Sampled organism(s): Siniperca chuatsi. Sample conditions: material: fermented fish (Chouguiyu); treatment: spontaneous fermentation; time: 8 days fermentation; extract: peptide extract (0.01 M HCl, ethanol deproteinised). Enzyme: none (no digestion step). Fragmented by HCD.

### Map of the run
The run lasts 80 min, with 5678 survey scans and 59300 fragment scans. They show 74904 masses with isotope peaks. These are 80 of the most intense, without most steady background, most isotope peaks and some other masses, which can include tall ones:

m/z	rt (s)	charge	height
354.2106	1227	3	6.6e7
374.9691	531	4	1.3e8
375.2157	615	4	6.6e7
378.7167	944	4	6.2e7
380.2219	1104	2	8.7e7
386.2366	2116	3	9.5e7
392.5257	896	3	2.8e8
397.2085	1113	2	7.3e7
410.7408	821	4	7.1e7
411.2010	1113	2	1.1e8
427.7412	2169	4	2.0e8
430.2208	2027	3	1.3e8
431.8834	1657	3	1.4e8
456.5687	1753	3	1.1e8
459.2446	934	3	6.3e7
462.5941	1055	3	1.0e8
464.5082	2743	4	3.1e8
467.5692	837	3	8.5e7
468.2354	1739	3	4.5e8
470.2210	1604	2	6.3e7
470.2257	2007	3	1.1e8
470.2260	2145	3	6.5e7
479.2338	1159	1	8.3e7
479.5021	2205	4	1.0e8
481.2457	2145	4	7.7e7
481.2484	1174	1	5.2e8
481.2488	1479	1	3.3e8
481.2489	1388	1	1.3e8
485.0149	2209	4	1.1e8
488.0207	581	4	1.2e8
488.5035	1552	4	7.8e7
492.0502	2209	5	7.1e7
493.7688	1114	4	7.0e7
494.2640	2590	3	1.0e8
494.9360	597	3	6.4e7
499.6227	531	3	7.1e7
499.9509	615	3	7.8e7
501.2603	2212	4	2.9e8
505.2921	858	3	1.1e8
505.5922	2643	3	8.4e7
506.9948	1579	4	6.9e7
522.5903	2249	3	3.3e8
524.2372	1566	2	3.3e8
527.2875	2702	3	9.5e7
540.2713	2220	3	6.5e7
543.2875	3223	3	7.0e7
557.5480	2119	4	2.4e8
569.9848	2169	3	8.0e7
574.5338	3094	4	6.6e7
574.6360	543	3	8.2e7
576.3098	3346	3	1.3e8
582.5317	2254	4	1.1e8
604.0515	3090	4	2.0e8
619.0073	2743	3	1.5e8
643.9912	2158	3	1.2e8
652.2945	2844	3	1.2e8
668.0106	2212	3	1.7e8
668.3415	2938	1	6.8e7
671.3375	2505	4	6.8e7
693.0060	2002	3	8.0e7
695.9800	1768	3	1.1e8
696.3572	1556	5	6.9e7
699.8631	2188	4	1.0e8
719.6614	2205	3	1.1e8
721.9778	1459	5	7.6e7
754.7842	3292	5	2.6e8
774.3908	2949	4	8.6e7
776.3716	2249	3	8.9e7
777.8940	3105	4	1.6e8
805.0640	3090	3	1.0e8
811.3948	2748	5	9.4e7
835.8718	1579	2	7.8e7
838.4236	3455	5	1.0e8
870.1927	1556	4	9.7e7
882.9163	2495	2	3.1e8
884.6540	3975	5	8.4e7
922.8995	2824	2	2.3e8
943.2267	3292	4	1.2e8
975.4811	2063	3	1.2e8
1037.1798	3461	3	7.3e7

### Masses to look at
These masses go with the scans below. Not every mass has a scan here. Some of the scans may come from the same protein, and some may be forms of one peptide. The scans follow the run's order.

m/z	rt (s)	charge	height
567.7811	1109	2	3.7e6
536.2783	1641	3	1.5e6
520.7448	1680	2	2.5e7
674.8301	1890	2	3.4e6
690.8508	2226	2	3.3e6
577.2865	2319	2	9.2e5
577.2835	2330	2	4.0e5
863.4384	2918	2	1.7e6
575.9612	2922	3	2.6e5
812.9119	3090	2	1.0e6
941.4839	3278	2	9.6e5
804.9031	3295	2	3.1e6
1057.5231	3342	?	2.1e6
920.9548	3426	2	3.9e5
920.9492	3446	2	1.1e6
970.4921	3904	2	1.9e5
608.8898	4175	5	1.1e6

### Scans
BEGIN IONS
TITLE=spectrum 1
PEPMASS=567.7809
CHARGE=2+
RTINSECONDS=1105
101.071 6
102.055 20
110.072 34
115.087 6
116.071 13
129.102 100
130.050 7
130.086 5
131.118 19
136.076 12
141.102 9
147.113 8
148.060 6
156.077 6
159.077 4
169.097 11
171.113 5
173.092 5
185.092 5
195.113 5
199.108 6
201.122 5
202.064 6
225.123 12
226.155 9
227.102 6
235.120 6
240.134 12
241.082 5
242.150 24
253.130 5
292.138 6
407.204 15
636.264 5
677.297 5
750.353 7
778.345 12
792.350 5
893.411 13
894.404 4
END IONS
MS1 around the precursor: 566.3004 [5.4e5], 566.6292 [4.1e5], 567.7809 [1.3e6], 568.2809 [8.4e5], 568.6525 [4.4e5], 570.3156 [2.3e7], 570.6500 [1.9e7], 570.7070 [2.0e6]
Top candidate: IQTGVDNPGHP
Certainty: 98%
Assigned peaks:
| m/z | ion |
|---|---|
| 110.072 | H immonium |
| 242.150 | b(2) |
| 407.204 | y(4) |
| 893.411 | y(9) |
| 116.071 | y(1) |
| 225.123 | b(2)-NH3 |
| 101.071 | Q immonium |
| 292.138 | y(3)-H2O |
| 235.120 | y(2)-H2O |
| 253.130 | y(2) |
| 636.264 | y(6) |
| 792.350 | y(8) |

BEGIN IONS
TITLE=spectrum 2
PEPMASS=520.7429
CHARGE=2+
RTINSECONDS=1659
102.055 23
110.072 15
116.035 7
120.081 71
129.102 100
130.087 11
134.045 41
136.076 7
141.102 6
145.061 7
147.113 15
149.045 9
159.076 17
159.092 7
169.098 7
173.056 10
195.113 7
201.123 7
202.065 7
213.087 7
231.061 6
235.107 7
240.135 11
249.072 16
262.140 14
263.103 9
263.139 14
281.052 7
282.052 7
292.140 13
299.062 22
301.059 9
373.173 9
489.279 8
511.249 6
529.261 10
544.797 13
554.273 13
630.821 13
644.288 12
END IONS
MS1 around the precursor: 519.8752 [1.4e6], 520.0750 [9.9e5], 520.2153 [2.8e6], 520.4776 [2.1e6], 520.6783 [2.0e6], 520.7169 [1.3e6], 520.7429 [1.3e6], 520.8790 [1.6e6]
Top candidate: TGVDNPGHPF
Certainty: 90%
Assigned peaks:
| m/z | ion |
|---|---|
| 120.081 | F immonium |
| 159.076 | b(2) |
| 110.072 | H immonium |
| 263.139 | y(2) |
| 292.140 | internal PGH |
| 554.273 | y(5) |
| 240.135 | b(3)-H2O |
| 373.173 | b(4) |

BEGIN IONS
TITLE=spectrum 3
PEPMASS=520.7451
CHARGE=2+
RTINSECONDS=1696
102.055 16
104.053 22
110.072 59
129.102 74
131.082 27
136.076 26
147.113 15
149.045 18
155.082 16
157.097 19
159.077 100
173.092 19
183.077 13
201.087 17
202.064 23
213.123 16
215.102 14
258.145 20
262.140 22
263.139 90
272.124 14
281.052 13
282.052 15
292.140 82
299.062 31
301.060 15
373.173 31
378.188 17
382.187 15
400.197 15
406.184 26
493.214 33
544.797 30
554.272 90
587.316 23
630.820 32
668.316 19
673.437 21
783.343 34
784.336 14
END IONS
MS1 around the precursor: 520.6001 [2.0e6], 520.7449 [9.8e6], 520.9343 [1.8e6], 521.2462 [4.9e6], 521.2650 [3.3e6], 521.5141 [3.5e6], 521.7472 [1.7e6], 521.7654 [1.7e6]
Same precursor as scan 2. Shared peaks include scan 2's b(2), b(4), y(2) and y(5).
Top candidate: TGVDNPGHPF
Certainty: 99%
Assigned peaks:
| m/z | ion |
|---|---|
| 159.077 | b(2) |
| 554.272 | y(5) |
| 263.139 | y(2) |
| 292.140 | internal PGH |
| 129.102 | internal GV-CO |
| 110.072 | H immonium |
| 783.343 | y(7) |
| 373.173 | b(4) |
| 131.082 | a(2) |
| 406.184 | internal NPGH |
| 258.145 | b(3) |
| 157.097 | internal GV |
| 668.316 | y(6) |
| 155.082 | internal PG |
| 400.197 | y(3) |
| 382.187 | y(3)-H2O |
| 215.102 | internal VD |
| 272.124 | internal GVD |

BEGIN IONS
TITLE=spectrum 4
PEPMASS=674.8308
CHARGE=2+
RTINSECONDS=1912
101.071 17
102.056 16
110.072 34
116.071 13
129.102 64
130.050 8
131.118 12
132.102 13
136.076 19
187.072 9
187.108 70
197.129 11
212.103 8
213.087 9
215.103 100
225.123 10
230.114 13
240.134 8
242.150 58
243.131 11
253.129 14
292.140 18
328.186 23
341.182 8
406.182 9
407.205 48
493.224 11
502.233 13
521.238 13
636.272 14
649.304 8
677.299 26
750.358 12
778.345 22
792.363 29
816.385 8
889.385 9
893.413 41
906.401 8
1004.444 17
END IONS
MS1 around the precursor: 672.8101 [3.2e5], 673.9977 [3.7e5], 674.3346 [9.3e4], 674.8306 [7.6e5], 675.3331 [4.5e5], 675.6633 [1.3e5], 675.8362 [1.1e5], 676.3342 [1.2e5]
Against scan 1, the neutral mass is about 214.10 Da heavier. Shared peaks include scan 1's y(1), y(2), y(4), y(6), y(8) and y(9).
Top candidate: DVIQTGVDNPGHP
Certainty: 99%
Assigned peaks:
| m/z | ion |
|---|---|
| 215.103 | b(2) |
| 187.108 | a(2) |
| 242.150 | internal IQ |
| 407.205 | y(4) |
| 893.413 | y(9) |
| 110.072 | H immonium |
| 792.363 | y(8) |
| 328.186 | b(3) |
| 292.140 | y(3)-H2O |
| 1004.444 | y(10)-NH3 |
| 101.071 | Q immonium |
| 253.129 | y(2) |
| 636.272 | y(6) |
| 116.071 | y(1) |
| 230.114 | internal QT |
| 502.233 | y(10)-H2O^2 |
| 406.182 | internal NPGH |
| 212.103 | internal NP |

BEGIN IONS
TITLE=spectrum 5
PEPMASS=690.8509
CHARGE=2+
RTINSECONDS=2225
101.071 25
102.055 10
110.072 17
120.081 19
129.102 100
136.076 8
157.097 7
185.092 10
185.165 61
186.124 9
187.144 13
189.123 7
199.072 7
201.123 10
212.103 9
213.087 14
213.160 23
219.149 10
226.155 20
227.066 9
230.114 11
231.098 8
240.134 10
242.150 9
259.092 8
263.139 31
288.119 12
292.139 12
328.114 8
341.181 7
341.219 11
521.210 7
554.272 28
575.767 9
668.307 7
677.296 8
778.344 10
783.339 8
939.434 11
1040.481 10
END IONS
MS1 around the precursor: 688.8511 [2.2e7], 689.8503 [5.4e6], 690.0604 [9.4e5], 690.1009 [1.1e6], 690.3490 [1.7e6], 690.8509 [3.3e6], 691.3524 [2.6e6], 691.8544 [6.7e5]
Compared with scan 3, this peptide measures about 340.21 Da heavier. Recurring here: that scan's y(2), y(5), y(6) and y(7).
Top candidate: VIQTGVDNPGHPF
Certainty: 99%
Assigned peaks:
| m/z | ion |
|---|---|
| 185.165 | a(2) |
| 263.139 | y(2) |
| 554.272 | y(5) |
| 101.071 | Q immonium |
| 213.160 | b(2) |
| 120.081 | F immonium |
| 110.072 | H immonium |
| 292.139 | internal PGH |
| 939.434 | y(9) |
| 341.219 | b(3) |
| 1040.481 | y(10) |
| 575.767 | y(11)-H2O^2 |
| 783.339 | y(7) |
| 668.307 | y(6) |

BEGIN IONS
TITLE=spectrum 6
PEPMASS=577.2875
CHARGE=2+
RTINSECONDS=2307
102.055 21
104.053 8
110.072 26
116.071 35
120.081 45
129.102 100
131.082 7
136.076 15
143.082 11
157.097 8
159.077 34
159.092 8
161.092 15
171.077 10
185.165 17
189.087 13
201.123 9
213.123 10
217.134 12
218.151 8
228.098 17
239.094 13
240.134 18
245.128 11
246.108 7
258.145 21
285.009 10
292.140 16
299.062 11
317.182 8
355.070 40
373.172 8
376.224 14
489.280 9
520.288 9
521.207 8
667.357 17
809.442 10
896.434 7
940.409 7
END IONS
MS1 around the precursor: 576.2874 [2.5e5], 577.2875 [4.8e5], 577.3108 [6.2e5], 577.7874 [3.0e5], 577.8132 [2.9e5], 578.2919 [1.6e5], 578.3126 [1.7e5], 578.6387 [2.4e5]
Against scan 3, the neutral mass is about 113.08 Da heavier. Shared peaks include that scan's b(2), b(3) and b(4). Shifted by that mass: scan 3's y(2) to 376.224 (y(3) here), y(5) to 667.357 (y(6) here), y(7) to 896.434 (y(8) here).
Top candidate: TGVDNPGHPFI
Certainty: 99%
Assigned peaks:
| m/z | ion |
|---|---|
| 120.081 | F immonium |
| 159.077 | b(2) |
| 110.072 | H immonium |
| 258.145 | b(3) |
| 240.134 | b(3)-H2O |
| 667.357 | y(6) |
| 292.140 | internal PGH |
| 376.224 | y(3) |
| 373.172 | b(4) |
| 896.434 | y(8) |
| 131.082 | a(2) |

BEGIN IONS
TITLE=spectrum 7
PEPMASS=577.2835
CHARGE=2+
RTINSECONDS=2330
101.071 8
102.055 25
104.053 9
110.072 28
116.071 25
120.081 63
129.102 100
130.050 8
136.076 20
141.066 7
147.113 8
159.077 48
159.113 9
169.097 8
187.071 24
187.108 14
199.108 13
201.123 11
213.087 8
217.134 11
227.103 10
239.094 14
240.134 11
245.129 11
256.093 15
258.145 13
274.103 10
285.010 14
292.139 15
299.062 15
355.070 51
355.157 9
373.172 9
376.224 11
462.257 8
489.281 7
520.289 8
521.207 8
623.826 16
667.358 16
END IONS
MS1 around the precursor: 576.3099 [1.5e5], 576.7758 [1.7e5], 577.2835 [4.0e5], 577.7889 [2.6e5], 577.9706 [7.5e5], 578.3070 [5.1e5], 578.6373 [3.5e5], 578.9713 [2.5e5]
Same precursor as scan 6 and at about the same time. Recurring here: scan 6's b(2), b(3), b(4), y(3) and y(6).
Top candidate: TGVDNPGHPFI
Certainty: 90%
Assigned peaks:
| m/z | ion |
|---|---|
| 120.081 | F immonium |
| 159.077 | b(2) |
| 110.072 | H immonium |
| 667.358 | y(6) |
| 292.139 | internal PGH |
| 258.145 | b(3) |
| 240.134 | b(3)-H2O |
| 376.224 | y(3) |
| 373.172 | b(4) |
| 141.066 | b(2)-H2O |

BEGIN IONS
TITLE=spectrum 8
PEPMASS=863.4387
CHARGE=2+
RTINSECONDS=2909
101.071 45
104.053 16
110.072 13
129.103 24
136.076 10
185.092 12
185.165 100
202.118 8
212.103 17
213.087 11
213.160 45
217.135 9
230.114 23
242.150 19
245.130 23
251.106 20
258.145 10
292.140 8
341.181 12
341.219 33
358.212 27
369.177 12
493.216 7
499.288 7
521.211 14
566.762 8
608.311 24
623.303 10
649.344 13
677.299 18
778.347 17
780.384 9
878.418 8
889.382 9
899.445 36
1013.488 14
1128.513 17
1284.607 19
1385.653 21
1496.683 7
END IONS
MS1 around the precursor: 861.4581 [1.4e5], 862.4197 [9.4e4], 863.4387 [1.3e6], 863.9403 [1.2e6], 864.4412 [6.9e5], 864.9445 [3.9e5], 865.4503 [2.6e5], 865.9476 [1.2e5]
Compared with scan 5, this peptide measures about 345.18 Da heavier. Recurring here: scan 5's b(2) and b(3). Shifted by that mass: that scan's y(2) to 608.311 (y(5) here), y(5) to 899.445 (y(8) here), y(6) to 1013.488 (y(9) here), y(7) to 1128.513 (y(10) here), y(9) to 1284.607 (y(12) here).
Top candidate: VIQTGVDNPGHPFIMT
Certainty: 99%
Assigned peaks:
| m/z | ion |
|---|---|
| 185.165 | a(2) |
| 101.071 | Q immonium |
| 213.160 | b(2) |
| 899.445 | y(8) |
| 341.219 | b(3) |
| 358.212 | internal PFI |
| 608.311 | y(5) |
| 245.130 | internal PF |
| 230.114 | internal QT |
| 1385.653 | y(13) |
| 251.106 | y(2) |
| 1284.607 | y(12) |
| 242.150 | internal IQ |
| 212.103 | internal NP |
| 1128.513 | y(10) |
| 104.053 | M immonium |
| 1013.488 | y(9) |
| 649.344 | internal PGHPFI |
| 110.072 | H immonium |
| 258.145 | internal TGV |
| 217.135 | internal PF-CO |
| 292.140 | internal PGH |
| 202.118 | internal QT-CO |
| 499.288 | b(5) |
| 1496.683 | y(14)-NH3 |

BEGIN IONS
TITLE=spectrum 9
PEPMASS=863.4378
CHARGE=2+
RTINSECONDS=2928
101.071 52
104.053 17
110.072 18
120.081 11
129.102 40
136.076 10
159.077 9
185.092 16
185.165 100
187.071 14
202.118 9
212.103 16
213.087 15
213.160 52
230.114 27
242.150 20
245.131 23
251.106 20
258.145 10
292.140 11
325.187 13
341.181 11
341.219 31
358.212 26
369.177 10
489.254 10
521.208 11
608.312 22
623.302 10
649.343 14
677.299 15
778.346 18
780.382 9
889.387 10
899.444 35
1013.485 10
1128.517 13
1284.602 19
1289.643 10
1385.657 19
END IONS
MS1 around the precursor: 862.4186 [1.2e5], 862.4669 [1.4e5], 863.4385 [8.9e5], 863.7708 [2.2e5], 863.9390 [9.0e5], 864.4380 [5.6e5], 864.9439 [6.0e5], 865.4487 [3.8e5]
The same precursor as scan 8 and at about the same time. The peaks in common include scan 8's b(3), y(2), y(5), y(8), y(9), y(10), y(12) and y(13).
Top candidate: VIQTGVDNPGHPFIMT
Certainty: 99%
Assigned peaks:
| m/z | ion |
|---|---|
| 185.165 | a(2) |
| 101.071 | Q immonium |
| 213.160 | b(2) |
| 899.444 | y(8) |
| 341.219 | b(3) |
| 230.114 | internal QT |
| 358.212 | internal PFI |
| 245.131 | internal IM |
| 608.312 | y(5) |
| 242.150 | internal IQ |
| 251.106 | y(2) |
| 1284.602 | y(12) |
| 1385.657 | y(13) |
| 110.072 | H immonium |
| 104.053 | M immonium |
| 212.103 | internal NP |
| 649.343 | internal PGHPFI |
| 1128.517 | y(10) |
| 120.081 | F immonium |
| 292.140 | internal PGH |
| 489.254 | internal PFIM |
| 258.145 | internal TGV |
| 1013.485 | y(9) |
| 202.118 | internal QT-CO |
| 159.077 | internal TG |

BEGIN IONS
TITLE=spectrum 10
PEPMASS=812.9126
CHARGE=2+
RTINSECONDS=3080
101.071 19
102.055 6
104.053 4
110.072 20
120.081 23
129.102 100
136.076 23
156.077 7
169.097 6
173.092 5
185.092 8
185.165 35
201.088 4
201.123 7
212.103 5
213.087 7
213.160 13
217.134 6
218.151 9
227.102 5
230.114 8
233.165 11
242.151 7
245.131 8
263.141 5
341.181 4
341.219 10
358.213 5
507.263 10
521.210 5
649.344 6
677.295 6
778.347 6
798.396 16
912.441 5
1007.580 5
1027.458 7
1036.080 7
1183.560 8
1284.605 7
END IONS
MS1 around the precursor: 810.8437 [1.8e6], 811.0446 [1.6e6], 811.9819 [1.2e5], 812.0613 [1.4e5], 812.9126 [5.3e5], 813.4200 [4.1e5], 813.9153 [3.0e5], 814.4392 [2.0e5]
Compared with scan 9, the neutral mass is about 101.05 Da lighter. Recurring here: that scan's b(2) and b(3). Moved by the same mass: scan 9's y(5) to 507.263 (y(4) here), y(8) to 798.396 (y(7) here), y(9) to 912.441 (y(8) here), y(10) to 1027.458 (y(9) here), y(12) to 1183.560 (y(11) here).
Top candidate: VIQTGVDNPGHPFIM
Certainty: 99%
Assigned peaks:
| m/z | ion |
|---|---|
| 185.165 | a(2) |
| 120.081 | F immonium |
| 110.072 | H immonium |
| 101.071 | Q immonium |
| 798.396 | y(7) |
| 213.160 | b(2) |
| 507.263 | y(4) |
| 341.219 | b(3) |
| 245.131 | y(2)-H2O |
| 1183.560 | y(11) |
| 1284.605 | y(12) |
| 1027.458 | y(9) |
| 649.344 | internal PGHPFI |
| 912.441 | y(8) |
| 358.213 | internal PFI |
| 263.141 | y(2) |
| 104.053 | M immonium |

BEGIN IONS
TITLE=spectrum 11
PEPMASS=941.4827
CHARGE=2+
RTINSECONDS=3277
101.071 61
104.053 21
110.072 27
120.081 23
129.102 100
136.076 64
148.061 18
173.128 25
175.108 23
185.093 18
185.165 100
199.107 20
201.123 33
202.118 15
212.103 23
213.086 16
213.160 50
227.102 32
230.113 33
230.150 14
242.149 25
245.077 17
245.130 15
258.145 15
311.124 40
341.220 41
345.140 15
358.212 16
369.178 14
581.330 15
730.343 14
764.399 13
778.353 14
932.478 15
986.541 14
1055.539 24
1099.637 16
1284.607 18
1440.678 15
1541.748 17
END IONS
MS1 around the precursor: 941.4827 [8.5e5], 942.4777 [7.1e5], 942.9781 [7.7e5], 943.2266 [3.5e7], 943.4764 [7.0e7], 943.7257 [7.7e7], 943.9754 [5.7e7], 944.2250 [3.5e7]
Relative to scan 8, the neutral mass is about 156.09 Da heavier. Shared peaks include that scan's b(2) and b(3). Shifted by that mass: scan 8's y(5) to 764.399 (y(7) here), y(8) to 1055.539 (y(10) here), y(10) to 1284.607 (y(12) here), y(12) to 1440.678 (y(14) here), y(13) to 1541.748 (y(15) here).
Top candidate: VIQTGVDNPGHPFIMTVG
Certainty: 90%
Assigned peaks:
| m/z | ion |
|---|---|
| 185.165 | a(2) |
| 101.071 | Q immonium |
| 213.160 | b(2) |
| 341.220 | b(3) |
| 110.072 | H immonium |
| 1055.539 | y(10) |
| 120.081 | F immonium |
| 175.108 | y(2) |
| 104.053 | M immonium |
| 1284.607 | y(12) |
| 1541.748 | y(15) |
| 358.212 | internal PFI |
| 581.330 | b(6)-NH3 |
| 258.145 | y(3)-H2O |
| 932.478 | prec-H2O^2 |
| 1440.678 | y(14) |
| 764.399 | y(7) |

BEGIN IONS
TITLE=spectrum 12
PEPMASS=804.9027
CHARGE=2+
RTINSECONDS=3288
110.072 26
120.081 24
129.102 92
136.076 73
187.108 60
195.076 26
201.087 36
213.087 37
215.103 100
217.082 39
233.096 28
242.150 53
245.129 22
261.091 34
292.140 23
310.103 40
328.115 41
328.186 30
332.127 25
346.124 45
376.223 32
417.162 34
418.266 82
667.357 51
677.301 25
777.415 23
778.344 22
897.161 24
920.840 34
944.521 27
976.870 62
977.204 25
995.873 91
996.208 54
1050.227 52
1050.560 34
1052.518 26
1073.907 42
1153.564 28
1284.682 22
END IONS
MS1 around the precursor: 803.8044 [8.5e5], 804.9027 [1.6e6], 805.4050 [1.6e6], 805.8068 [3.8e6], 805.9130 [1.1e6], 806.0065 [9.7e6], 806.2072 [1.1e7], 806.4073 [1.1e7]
Compared with scan 4, this peptide measures about 260.14 Da heavier. The peaks in common include scan 4's b(2) and b(3). Moved by the same mass: that scan's y(1) to 376.223 (y(3) here), y(4) to 667.357 (y(6) here), y(8) to 1052.518 (y(10) here), y(9) to 1153.564 (y(11) here).
Top candidate: DVIQTGVDNPGHPFI
Certainty: 90%
Assigned peaks:
| m/z | ion |
|---|---|
| 215.103 | b(2) |
| 187.108 | a(2) |
| 667.357 | y(6) |
| 376.223 | y(3) |
| 328.186 | b(3) |
| 1153.564 | y(11) |
| 110.072 | H immonium |
| 1052.518 | y(10) |
| 120.081 | F immonium |
| 292.140 | internal PGH |

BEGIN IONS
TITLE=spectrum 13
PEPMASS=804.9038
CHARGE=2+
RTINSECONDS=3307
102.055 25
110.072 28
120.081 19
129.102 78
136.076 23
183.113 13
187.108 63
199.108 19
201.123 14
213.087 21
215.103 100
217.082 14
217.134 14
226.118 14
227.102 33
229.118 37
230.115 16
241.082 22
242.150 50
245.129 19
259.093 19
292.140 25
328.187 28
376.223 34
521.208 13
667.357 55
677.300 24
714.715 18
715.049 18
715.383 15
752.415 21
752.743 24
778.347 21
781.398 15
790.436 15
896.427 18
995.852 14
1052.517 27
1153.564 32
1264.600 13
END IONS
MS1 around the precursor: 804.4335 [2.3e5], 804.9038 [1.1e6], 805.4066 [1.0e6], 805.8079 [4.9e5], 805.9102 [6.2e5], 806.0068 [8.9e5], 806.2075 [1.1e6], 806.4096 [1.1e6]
Same precursor as scan 12 and at about the same time. Shared peaks include that scan's b(2), b(3), y(3), y(6), y(10) and y(11).
Top candidate: DVIQTGVDNPGHPFI
Certainty: 99%
Assigned peaks:
| m/z | ion |
|---|---|
| 215.103 | b(2) |
| 187.108 | a(2) |
| 667.357 | y(6) |
| 242.150 | internal IQ |
| 376.223 | y(3) |
| 1153.564 | y(11) |
| 328.187 | b(3) |
| 110.072 | H immonium |
| 1052.517 | y(10) |
| 292.140 | internal PGH |
| 120.081 | F immonium |
| 245.129 | internal PF |
| 896.427 | y(8) |
| 230.115 | internal QT |
| 781.398 | y(7) |
| 217.134 | internal PF-CO |
| 1264.600 | y(12)-NH3 |

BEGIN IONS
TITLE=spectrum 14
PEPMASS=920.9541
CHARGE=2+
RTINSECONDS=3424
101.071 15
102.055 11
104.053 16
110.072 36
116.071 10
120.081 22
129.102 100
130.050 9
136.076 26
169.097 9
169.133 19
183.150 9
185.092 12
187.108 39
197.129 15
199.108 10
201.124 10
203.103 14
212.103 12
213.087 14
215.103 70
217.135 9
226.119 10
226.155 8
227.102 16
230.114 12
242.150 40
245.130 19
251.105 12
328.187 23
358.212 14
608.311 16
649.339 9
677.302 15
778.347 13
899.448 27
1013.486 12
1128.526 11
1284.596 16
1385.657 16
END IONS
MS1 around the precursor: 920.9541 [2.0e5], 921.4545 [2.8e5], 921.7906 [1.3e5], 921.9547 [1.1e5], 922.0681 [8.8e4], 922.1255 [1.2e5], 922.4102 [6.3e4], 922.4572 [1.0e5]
Relative to scan 8, the neutral mass is about 115.03 Da heavier. Recurring here: that scan's y(2), y(5), y(8), y(9), y(10), y(12) and y(13). Shifted by that mass: that scan's b(2) to 328.187 (b(3) here).
Top candidate: DVIQTGVDNPGHPFIMT
Certainty: 99%
Assigned peaks:
| m/z | ion |
|---|---|
| 215.103 | b(2) |
| 242.150 | internal IQ |
| 187.108 | a(2) |
| 110.072 | H immonium |
| 899.448 | y(8) |
| 328.187 | b(3) |
| 120.081 | F immonium |
| 245.130 | internal PF |
| 608.311 | y(5) |
| 1385.657 | y(13) |
| 1284.596 | y(12) |
| 104.053 | M immonium |
| 101.071 | Q immonium |
| 358.212 | internal PFI |
| 230.114 | internal QT |
| 251.105 | y(2) |
| 212.103 | internal NP |
| 1013.486 | y(9) |
| 102.055 | y(1)-H2O |
| 1128.526 | y(10) |
| 217.135 | internal PF-CO |

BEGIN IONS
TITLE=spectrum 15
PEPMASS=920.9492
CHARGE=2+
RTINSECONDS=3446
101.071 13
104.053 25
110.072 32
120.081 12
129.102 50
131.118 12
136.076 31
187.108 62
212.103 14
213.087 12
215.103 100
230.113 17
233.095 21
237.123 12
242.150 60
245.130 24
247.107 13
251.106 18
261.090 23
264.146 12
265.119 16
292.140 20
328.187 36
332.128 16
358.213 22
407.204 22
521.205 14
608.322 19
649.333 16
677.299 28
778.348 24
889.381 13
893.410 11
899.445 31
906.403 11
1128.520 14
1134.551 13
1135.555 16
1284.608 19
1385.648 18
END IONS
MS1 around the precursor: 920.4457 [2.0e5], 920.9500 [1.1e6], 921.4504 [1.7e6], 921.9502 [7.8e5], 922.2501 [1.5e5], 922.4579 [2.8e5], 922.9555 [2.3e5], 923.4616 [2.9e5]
The same precursor as scan 14 and at about the same time. Shared peaks include that scan's b(2), b(3), y(2), y(8), y(10), y(12) and y(13).
Top candidate: DVIQTGVDNPGHPFIMT
Certainty: 99%
Assigned peaks:
| m/z | ion |
|---|---|
| 215.103 | b(2) |
| 187.108 | a(2) |
| 242.150 | internal IQ |
| 328.187 | b(3) |
| 110.072 | H immonium |
| 899.445 | y(8) |
| 104.053 | M immonium |
| 245.130 | internal PF |
| 358.213 | internal PFI |
| 233.095 | y(2)-H2O |
| 292.140 | internal PGH |
| 1284.608 | y(12) |
| 251.106 | y(2) |
| 1385.648 | y(13) |
| 230.113 | internal QT |
| 212.103 | internal NP |
| 1128.520 | y(10) |
| 101.071 | Q immonium |
| 120.081 | F immonium |

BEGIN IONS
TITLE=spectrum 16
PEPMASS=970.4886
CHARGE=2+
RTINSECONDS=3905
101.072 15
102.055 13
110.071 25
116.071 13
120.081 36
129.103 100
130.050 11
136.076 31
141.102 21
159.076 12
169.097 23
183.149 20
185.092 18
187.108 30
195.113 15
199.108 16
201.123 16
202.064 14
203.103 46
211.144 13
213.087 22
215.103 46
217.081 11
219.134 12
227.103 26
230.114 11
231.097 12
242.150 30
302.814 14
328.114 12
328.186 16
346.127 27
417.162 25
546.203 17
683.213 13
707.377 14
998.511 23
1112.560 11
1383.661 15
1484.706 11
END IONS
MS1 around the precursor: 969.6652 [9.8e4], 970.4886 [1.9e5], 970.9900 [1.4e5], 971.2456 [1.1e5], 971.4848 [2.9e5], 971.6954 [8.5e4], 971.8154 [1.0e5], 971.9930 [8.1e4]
Relative to scan 14, this peptide measures about 99.07 Da heavier. Recurring here: that scan's b(2) and b(3). Shifted by that mass: scan 14's y(5) to 707.377 (y(6) here), y(8) to 998.511 (y(9) here), y(9) to 1112.560 (y(10) here), y(12) to 1383.661 (y(13) here), y(13) to 1484.706 (y(14) here).
Top candidate: DVIQTGVDNPGHPFIMTV
Certainty: 90%
Assigned peaks:
| m/z | ion |
|---|---|
| 215.103 | b(2) |
| 120.081 | F immonium |
| 187.108 | a(2) |
| 110.071 | H immonium |
| 998.511 | y(9) |
| 328.186 | b(3) |
| 201.123 | y(2)-H2O |
| 1383.661 | y(13) |
| 101.072 | Q immonium |
| 707.377 | y(6) |
| 219.134 | y(2) |
| 1484.706 | y(14) |
| 1112.560 | y(10) |

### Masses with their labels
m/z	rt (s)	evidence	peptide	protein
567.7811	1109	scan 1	IQTGVDNPGHP	creatine kinase (C7ASM1)
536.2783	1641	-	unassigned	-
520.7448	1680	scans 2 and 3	TGVDNPGHPF	creatine kinase (C7ASM1)
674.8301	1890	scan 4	DVIQTGVDNPGHP	creatine kinase (C7ASM1)
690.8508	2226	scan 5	VIQTGVDNPGHPF	creatine kinase (C7ASM1)
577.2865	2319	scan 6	TGVDNPGHPFI	creatine kinase (C7ASM1)
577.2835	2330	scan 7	TGVDNPGHPFI	creatine kinase (C7ASM1)
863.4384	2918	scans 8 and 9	VIQTGVDNPGHPFIMT	creatine kinase (C7ASM1)
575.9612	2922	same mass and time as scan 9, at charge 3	VIQTGVDNPGHPFIMT	creatine kinase (C7ASM1)
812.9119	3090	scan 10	VIQTGVDNPGHPFIM	creatine kinase (C7ASM1)
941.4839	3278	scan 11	VIQTGVDNPGHPFIMTVG	creatine kinase (C7ASM1)
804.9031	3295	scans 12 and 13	DVIQTGVDNPGHPFI	creatine kinase (C7ASM1)
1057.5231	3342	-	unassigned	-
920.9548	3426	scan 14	DVIQTGVDNPGHPFIMT	creatine kinase (C7ASM1)
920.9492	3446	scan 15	DVIQTGVDNPGHPFIMT	creatine kinase (C7ASM1)
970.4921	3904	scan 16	DVIQTGVDNPGHPFIMTV	creatine kinase (C7ASM1)
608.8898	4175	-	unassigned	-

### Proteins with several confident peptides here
- Scans 1, 2, 3, 4, 5, 6, 7, 8, 9, 10, 11, 12, 13, 14, 15 and 16: 11 peptides of creatine kinase (C7ASM1, Siniperca chuatsi). These scans cover residues 55-73 of its 381 residues.